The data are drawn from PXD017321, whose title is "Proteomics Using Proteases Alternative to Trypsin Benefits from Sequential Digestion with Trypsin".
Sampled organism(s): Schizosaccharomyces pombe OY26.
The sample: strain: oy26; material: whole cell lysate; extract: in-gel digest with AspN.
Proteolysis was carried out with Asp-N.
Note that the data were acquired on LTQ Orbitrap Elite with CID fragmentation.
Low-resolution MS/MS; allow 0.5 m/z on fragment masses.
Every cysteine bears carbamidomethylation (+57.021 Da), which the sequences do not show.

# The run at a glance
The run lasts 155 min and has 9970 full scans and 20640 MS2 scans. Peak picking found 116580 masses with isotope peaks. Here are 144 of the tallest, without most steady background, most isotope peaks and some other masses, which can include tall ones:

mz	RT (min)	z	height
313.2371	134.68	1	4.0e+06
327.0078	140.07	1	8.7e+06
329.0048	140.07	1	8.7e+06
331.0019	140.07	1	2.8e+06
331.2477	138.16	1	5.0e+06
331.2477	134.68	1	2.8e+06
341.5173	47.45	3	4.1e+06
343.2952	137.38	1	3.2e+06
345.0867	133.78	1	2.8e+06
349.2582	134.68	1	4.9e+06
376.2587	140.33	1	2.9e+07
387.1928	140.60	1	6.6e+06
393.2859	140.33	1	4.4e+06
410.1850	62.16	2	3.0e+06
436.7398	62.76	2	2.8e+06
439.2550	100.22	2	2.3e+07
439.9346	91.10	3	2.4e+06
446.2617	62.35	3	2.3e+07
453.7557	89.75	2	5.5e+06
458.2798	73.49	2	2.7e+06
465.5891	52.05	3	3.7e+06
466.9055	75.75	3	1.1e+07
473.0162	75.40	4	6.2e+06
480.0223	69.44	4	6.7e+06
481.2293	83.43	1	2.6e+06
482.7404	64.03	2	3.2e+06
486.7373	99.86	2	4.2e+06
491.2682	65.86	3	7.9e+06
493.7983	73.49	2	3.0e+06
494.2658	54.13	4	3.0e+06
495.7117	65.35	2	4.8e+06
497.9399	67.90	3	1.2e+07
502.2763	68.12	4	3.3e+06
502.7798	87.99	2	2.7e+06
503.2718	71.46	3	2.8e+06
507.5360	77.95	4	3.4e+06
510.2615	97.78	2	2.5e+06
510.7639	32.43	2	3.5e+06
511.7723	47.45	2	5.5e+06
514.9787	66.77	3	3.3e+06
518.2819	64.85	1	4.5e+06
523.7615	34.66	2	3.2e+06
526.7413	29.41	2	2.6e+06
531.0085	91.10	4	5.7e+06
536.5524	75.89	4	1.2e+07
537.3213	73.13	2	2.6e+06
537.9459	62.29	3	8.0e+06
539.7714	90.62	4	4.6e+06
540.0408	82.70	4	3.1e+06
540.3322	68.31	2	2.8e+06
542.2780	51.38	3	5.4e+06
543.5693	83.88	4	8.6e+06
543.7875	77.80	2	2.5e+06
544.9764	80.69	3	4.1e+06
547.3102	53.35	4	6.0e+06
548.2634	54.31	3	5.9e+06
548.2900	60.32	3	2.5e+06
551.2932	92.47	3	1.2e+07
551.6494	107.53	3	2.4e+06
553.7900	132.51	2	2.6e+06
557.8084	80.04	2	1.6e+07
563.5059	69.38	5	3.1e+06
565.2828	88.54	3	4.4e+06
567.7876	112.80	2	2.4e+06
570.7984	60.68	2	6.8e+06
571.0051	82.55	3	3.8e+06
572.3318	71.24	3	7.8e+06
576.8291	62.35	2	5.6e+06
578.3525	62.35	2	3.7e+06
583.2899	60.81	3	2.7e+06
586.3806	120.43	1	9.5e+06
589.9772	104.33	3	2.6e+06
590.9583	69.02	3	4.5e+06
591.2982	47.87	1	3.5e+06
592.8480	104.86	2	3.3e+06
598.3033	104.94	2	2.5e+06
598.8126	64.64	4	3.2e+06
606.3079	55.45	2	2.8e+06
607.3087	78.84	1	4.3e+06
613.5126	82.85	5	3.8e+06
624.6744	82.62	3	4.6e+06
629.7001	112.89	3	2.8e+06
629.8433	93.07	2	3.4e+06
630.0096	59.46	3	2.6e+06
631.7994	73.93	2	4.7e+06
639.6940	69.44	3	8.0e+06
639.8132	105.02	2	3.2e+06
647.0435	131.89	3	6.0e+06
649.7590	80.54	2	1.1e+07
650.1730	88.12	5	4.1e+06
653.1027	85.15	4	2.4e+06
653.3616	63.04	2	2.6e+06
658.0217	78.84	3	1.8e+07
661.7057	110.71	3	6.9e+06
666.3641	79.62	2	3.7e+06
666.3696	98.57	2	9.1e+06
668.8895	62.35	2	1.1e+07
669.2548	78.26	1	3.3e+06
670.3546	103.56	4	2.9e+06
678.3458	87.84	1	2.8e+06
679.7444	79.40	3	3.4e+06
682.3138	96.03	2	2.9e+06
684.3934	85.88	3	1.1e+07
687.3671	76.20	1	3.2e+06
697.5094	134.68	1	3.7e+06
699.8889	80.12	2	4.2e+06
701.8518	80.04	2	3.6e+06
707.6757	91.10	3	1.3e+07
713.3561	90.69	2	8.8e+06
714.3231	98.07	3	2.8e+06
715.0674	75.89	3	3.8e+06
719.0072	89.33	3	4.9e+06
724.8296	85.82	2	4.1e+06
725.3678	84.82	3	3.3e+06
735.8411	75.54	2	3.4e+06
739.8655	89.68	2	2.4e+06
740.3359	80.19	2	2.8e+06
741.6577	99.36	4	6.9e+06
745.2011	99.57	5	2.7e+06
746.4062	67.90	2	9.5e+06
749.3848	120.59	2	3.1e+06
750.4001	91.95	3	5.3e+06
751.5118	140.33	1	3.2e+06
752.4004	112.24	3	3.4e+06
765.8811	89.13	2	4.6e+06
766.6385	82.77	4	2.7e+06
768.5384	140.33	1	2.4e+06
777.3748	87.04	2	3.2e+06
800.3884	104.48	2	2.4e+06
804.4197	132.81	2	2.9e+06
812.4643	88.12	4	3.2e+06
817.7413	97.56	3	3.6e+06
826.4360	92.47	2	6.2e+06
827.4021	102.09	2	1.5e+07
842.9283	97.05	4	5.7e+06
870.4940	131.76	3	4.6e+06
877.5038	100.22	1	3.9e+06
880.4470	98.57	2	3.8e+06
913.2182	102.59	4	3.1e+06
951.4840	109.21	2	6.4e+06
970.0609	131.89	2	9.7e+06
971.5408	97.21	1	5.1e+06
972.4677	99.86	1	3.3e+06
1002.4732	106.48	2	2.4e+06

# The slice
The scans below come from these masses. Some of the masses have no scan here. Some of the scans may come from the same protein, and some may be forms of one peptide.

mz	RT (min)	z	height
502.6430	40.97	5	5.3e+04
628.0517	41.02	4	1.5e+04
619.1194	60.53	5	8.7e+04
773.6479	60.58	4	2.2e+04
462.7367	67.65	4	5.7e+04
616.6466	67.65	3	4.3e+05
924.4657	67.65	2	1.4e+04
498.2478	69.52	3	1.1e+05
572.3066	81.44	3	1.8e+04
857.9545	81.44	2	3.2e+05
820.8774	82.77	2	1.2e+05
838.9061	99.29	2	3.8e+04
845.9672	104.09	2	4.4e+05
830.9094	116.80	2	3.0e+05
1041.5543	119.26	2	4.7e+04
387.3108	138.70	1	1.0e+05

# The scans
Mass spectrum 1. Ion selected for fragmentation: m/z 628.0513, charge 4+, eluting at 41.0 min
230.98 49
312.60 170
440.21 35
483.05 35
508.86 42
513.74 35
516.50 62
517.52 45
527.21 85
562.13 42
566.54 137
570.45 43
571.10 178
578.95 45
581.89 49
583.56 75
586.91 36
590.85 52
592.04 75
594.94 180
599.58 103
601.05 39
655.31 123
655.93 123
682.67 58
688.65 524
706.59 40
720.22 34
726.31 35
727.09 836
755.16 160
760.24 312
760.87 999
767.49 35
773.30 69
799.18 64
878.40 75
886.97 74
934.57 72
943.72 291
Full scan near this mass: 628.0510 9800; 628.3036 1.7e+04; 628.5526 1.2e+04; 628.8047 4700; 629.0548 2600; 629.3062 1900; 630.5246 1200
Fragment annotation: y3 at 440.21 | y4 at 527.21 | y5^2 at 312.60 | y10^2 at 590.85 | y11^2 at 655.31 | y17^3 at 688.65 | y18^3 at 727.09 | y19^3 at 760.87 | b2 at 230.98 | b15^2 at 886.97 | b16^2 at 943.72
Hits:
#1 DDTDVETMRHERTEGIPSKHR (99%)
From: Probable glutamate--tRNA ligase, cytoplasmic (gus1, O13775)

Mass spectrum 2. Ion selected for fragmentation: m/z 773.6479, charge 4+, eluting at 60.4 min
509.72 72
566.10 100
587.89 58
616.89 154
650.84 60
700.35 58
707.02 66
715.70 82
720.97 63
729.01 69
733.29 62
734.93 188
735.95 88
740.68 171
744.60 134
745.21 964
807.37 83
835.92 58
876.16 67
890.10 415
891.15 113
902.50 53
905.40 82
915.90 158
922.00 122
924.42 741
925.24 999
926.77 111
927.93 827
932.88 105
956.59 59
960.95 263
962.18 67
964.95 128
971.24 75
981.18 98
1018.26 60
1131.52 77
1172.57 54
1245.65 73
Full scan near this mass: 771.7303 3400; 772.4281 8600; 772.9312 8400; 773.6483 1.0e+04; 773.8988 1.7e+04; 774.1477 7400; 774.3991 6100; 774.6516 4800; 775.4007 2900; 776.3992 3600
Fragment annotation: y13^2 at 807.37 | y14^2 at 876.16 | y15^2 at 924.42 | y15^3 at 616.89 | y16^2 at 981.18 | y21^3 at 890.10 | y23^3 at 960.95 | b6 at 744.60 | b8^2 at 509.72 | b9 at 1131.52 | b16-18^2 at 956.59 | b15-18^2 or y22^3 at 927.93
Hits:
#1 DPVIYRCNLLPHHRTGTKYRAYPTY (90%)
From: Probable glutamate--tRNA ligase, cytoplasmic (gus1, O13775)

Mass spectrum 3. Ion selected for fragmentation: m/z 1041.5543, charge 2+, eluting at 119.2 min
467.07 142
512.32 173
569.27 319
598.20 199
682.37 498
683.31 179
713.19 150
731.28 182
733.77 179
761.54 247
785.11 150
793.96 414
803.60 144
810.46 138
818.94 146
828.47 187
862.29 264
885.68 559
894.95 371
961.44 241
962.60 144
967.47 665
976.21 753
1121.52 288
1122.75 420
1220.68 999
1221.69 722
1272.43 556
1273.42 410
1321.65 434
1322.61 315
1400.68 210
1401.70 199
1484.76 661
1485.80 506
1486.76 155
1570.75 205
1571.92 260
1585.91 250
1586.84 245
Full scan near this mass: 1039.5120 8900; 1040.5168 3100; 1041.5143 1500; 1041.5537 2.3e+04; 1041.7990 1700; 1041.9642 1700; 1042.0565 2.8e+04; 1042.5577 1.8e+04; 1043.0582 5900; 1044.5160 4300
Fragment annotation: y5 at 598.20 | y7 at 862.29 | y8 at 961.44 | y11 at 1272.43 | y12 at 1400.68 | y14 at 1570.75 | b5 at 512.32 | b6 at 569.27 | b7 at 682.37 | b8 at 810.46 | b11 at 1121.52 | b12 at 1220.68 | b13 at 1321.65 | b14 at 1484.76 | b15 at 1585.91 | b18^2 at 976.21 | b7 iso1 at 683.31 | y8 iso1 at 962.60 | b12 iso1 at 1221.69 | y11 iso1 at 1273.42 | b13 iso1 at 1322.61 | y12 iso1 at 1401.70 | b14 iso1 at 1485.80 | b15 iso1 at 1586.84
Hits:
#1 DVALLGIKPDVVTYTSDYL (99%)
From: Probable glutamate--tRNA ligase, cytoplasmic (gus1, O13775)

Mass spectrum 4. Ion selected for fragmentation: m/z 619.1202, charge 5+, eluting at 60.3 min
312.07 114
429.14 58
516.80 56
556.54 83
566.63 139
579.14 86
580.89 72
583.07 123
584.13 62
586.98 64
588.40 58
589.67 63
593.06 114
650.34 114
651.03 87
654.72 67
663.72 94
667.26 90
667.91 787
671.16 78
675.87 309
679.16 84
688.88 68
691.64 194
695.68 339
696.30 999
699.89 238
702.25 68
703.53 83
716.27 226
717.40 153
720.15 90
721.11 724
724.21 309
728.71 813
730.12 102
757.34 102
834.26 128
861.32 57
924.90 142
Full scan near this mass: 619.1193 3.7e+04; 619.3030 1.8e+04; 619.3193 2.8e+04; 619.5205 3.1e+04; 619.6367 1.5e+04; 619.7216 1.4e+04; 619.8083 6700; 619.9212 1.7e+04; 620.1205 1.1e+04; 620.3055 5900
Fragment annotation: y15^2 at 924.90 | b3 at 312.07 | b5 at 588.40 | b9^2 at 566.63 | y12-18^2 or y18^3 at 730.12
Hits:
#1 DPVIYRCNLLPHHRTGTKYRAYPTY (90%)
From: Probable glutamate--tRNA ligase, cytoplasmic (gus1, O13775)

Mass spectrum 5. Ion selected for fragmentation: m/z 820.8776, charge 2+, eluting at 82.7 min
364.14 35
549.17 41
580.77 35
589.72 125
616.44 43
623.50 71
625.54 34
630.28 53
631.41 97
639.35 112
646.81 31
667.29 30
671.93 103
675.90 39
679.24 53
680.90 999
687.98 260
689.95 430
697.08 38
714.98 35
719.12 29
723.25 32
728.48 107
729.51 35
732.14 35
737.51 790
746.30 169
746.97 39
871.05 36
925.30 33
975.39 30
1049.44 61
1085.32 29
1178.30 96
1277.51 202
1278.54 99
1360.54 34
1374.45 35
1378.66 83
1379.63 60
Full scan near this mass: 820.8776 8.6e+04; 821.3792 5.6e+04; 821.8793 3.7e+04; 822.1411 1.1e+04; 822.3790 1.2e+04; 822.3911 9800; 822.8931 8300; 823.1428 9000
Fragment annotation: y3 at 364.14 | b5 at 549.17 | b9 at 1049.44 | b10 at 1178.30 | b10^2 at 589.72 | b11 at 1277.51 | b11^2 at 639.35 | b12 at 1378.66 | b12^2 at 689.95 | b13^2 at 746.30 | b12-18 at 1360.54 | b12-18^2 at 680.90 | b13-18^2 at 737.51 | b11 iso1 at 1278.54 | b12 iso1 at 1379.63
Hits:
#1 DAQSFKQDEEVTLM (90%)
From: Probable glutamate--tRNA ligase, cytoplasmic (gus1, O13775)

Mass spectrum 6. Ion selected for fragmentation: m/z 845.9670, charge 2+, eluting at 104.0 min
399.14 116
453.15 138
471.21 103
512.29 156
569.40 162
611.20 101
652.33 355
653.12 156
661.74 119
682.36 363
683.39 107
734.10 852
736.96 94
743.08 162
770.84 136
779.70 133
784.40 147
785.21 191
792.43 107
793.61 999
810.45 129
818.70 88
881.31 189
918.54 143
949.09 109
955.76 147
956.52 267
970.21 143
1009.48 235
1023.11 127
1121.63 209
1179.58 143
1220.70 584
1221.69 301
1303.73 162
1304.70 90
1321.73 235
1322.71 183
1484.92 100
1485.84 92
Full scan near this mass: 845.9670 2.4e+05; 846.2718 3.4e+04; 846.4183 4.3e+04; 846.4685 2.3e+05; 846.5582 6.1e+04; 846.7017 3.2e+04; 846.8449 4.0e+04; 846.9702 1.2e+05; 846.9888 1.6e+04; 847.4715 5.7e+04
Relative to scan 3, this peptide measures about 391.17 Da lighter. The peaks in common include scan 3's b5, b6, b7, b8, b11, b12, b13 and b14. Moved by the same mass: that scan's y7 to 471.21 (y4 here), y11 to 881.31 (y8 here), y12 to 1009.48 (y9 here), y14 to 1179.58 (y11 here).
Fragment annotation: y4 at 471.21 | y7 at 784.40 | y8 at 881.31 | y9 at 1009.48 | y11 at 1179.58 | b4 at 399.14 | b5 at 512.29 | b6 at 569.40 | b7 at 682.36 | b8 at 810.45 | b11 at 1121.63 | b12 at 1220.70 | b13 at 1321.73 | b14 at 1484.92 | b14^2 at 743.08 | b15^2 at 793.61 | y4-18 at 453.15 | b8-18 at 792.43 | b13-18 at 1303.73 | b14-18^2 at 734.10 | y6-17 or b13-18^2 at 652.33 | b7 iso1 at 683.39 | b12 iso1 at 1221.69 | b13 iso1 at 1322.71 | b14 iso1 at 1485.84
Hits:
#1 DVALLGIKPDVVTYTS (99%)
From: Probable glutamate--tRNA ligase, cytoplasmic (gus1, O13775)

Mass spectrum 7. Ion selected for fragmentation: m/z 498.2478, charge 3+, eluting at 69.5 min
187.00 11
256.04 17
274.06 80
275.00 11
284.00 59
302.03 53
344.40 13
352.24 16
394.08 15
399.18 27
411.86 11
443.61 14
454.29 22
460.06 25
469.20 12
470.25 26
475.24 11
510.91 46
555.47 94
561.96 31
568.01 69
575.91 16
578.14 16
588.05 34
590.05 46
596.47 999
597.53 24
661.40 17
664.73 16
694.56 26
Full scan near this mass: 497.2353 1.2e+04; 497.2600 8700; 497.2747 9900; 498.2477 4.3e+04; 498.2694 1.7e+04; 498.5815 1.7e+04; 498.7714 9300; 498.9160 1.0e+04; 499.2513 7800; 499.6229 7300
Fragment annotation: y8^2 at 510.91 | y9^2 at 568.01 | y10^2 at 596.47 | y11^3 at 460.06 | b2 at 302.03 | b2-18 at 284.00 | a2 at 274.06
Hits:
#1 DWGNAYVREINR (99%)
From: Probable glutamate--tRNA ligase, cytoplasmic (gus1, O13775)

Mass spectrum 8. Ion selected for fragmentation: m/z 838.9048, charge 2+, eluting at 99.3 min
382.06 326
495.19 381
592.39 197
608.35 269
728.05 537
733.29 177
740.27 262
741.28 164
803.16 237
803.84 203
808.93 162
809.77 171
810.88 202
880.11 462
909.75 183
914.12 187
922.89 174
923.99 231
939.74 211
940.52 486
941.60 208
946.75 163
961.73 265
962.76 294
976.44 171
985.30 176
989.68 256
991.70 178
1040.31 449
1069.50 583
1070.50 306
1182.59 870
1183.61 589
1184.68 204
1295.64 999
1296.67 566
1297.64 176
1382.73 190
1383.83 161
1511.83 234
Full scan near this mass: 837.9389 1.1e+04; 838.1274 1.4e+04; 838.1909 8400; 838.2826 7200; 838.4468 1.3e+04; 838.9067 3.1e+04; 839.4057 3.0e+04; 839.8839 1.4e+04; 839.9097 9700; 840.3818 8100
Fragment annotation: y3 at 382.06 | y4 at 495.19 | y5 at 608.35 | b6 at 740.27 | b8 at 940.52 | b9 at 1069.50 | b10 at 1182.59 | b11 at 1295.64 | b12 at 1382.73 | b13 at 1511.83 | b6 iso1 at 741.28 | b8 iso1 at 941.60 | b9 iso1 at 1070.50 | b10 iso1 at 1183.61 | b11 iso1 at 1296.67 | b12 iso1 at 1383.83
Hits:
#1 DRPIEESLEILSEM[+15.9949] (99%)
From: Probable glutamate--tRNA ligase, cytoplasmic (gus1, O13775)

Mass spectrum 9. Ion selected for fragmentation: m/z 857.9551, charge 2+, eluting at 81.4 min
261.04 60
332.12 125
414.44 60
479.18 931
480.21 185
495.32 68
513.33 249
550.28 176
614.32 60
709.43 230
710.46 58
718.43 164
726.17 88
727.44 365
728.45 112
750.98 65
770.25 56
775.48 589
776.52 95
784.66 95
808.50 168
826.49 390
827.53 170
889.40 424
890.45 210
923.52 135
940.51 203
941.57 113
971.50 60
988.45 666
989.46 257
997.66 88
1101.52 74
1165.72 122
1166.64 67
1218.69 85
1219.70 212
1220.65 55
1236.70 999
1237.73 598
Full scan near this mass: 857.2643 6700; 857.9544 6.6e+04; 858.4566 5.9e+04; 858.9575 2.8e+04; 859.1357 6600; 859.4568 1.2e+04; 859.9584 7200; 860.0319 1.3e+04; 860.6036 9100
Fragment annotation: y4 at 479.18 | y5 at 550.28 | y7 at 718.43 | y8 at 775.48 | y9 at 889.40 | y10 at 988.45 | y11 at 1101.52 | y15^2 at 750.98 | b5 at 513.33 | b6 at 614.32 | b7 at 727.44 | b8 at 826.49 | b9 at 940.51 | b10 at 997.66 | b12 at 1165.72 | b13 at 1236.70 | b16^2 at 784.66 | y10-17 at 971.50 | b5-18 at 495.32 | b7-18 at 709.43 | b8-18 at 808.50 | b9-17 at 923.52 | b13-18 at 1218.69 | b13-17 at 1219.70 | y4 iso1 at 480.21 | b7 iso1 at 728.45 | y8 iso1 at 776.52 | b8 iso1 at 827.53 | y9 iso1 at 890.45 | b9 iso1 at 941.57 | y10 iso1 at 989.46 | b12 iso1 at 1166.64 | b13-17 iso1 at 1220.65 | b13 iso1 at 1237.73
Hits:
#1 DVVKATIVNGPAAPYAE (99%)
From: Probable glutamate--tRNA ligase, cytoplasmic (gus1, O13775)

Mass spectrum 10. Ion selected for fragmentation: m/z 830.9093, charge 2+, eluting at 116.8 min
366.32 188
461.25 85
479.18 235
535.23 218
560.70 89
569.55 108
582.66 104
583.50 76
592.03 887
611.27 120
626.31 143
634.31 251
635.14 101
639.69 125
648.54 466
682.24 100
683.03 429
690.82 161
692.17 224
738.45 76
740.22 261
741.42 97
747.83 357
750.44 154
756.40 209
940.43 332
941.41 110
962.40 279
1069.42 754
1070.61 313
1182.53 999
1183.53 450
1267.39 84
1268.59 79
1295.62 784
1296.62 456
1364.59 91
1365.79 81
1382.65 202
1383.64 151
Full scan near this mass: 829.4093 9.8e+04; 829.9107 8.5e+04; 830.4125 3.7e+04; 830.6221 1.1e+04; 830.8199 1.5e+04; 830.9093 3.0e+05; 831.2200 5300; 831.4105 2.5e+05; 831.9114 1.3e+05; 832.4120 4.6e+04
Against scan 8, the neutral mass is about 15.99 Da lighter. Shared peaks include that scan's b6, b8, b9, b10, b11 and b12. Shifted by that mass: scan 8's y4 to 479.18.
Fragment annotation: y4 at 479.18 | b5 at 611.27 | b6 at 740.22 | b8 at 940.43 | b9 at 1069.42 | b9^2 at 535.23 | b10 at 1182.53 | b11 at 1295.62 | b11^2 at 648.54 | b12 at 1382.65 | b13^2 at 756.40 | b12-18 at 1364.59 | b8 iso1 at 941.41 | b9 iso1 at 1070.61 | b10 iso1 at 1183.53 | b11 iso1 at 1296.62 | b12-18 iso1 at 1365.79 | b12 iso1 at 1383.64
Hits:
#1 DRPIEESLEILSEM (99%)
From: Probable glutamate--tRNA ligase, cytoplasmic (gus1, O13775)

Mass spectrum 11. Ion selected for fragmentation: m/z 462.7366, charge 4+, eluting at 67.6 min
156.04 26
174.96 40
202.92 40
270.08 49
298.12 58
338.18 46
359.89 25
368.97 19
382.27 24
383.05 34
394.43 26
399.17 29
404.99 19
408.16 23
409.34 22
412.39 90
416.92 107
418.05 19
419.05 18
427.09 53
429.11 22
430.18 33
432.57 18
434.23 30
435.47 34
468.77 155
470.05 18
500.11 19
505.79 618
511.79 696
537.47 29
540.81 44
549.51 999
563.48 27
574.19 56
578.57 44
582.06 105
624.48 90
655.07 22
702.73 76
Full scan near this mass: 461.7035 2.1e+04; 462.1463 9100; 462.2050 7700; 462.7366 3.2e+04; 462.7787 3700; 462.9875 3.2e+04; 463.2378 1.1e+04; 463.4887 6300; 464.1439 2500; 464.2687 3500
Fragment annotation: y2 at 338.18 | y10^2 at 624.48 | y10^3 at 416.92 | y12^3 at 468.77 | y13^3 at 511.79 | y14^3 at 549.51 | b2 at 202.92 | b3-18 at 298.12 | b4-18 at 427.09 | b11-17^2 at 582.06
Hits:
#1 DSLEGVTHALRTTEYR (99%)
From: Probable glutamate--tRNA ligase, cytoplasmic (gus1, O13775)

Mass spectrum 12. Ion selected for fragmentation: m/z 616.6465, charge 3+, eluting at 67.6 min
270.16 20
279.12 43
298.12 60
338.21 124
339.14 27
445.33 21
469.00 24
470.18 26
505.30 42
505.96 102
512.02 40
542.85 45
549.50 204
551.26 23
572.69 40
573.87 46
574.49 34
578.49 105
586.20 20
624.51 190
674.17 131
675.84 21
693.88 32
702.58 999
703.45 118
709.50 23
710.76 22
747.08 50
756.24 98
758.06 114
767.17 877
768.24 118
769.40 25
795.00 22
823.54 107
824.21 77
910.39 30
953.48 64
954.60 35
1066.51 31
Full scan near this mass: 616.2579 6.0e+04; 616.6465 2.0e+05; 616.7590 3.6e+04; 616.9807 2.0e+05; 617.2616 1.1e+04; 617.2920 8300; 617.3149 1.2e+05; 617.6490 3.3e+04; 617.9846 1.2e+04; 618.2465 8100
The same neutral mass as scan 11, at another charge and at about the same time. Shared peaks include scan 11's y2, y10^2 and y14^3.
Fragment annotation: y2 at 338.21 | y8^2 at 505.30 | y9^2 at 573.87 | y10^2 at 624.51 | y11^2 at 674.17 | y12^2 at 702.58 | y13^2 at 767.17 | y14^2 at 823.54 | y14^3 at 549.50 | y15^3 at 578.49 | b4 at 445.33 | b9 at 910.39 | b14^2 at 756.24 | y4-17 at 551.26 | y13-18^2 at 758.06 | b3-18 at 298.12
Hits:
#1 DSLEGVTHALRTTEYR (99%)
From: Probable glutamate--tRNA ligase, cytoplasmic (gus1, O13775)

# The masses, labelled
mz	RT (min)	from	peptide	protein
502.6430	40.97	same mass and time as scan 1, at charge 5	DDTDVETMRHERTEGIPSKHR	gus1
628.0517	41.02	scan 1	DDTDVETMRHERTEGIPSKHR	gus1
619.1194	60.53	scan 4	DPVIYRCNLLPHHRTGTKYRAYPTY	gus1
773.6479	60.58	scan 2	DPVIYRCNLLPHHRTGTKYRAYPTY	gus1
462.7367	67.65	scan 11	DSLEGVTHALRTTEYR	gus1
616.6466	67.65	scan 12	DSLEGVTHALRTTEYR	gus1
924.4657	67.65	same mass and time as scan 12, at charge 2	DSLEGVTHALRTTEYR	gus1
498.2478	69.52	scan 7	DWGNAYVREINR	gus1
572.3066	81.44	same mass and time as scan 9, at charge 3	DVVKATIVNGPAAPYAE	gus1
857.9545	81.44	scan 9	DVVKATIVNGPAAPYAE	gus1
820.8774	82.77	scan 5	DAQSFKQDEEVTLM	gus1
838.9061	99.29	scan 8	DRPIEESLEILSEM[+15.9949]	gus1
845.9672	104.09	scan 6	DVALLGIKPDVVTYTS	gus1
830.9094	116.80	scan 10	DRPIEESLEILSEM	gus1
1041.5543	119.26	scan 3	DVALLGIKPDVVTYTSDYL	gus1
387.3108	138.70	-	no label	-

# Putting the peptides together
- Scans 1, 2, 3, 4, 5, 6, 7, 8, 9, 10, 11 and 12: 9 peptides of Probable glutamate--tRNA ligase, cytoplasmic (gus1, O13775). These scans cover residues 264-282, 301-335, 362-386, 394-409, 523-539 and 567-592 of its 716 residues.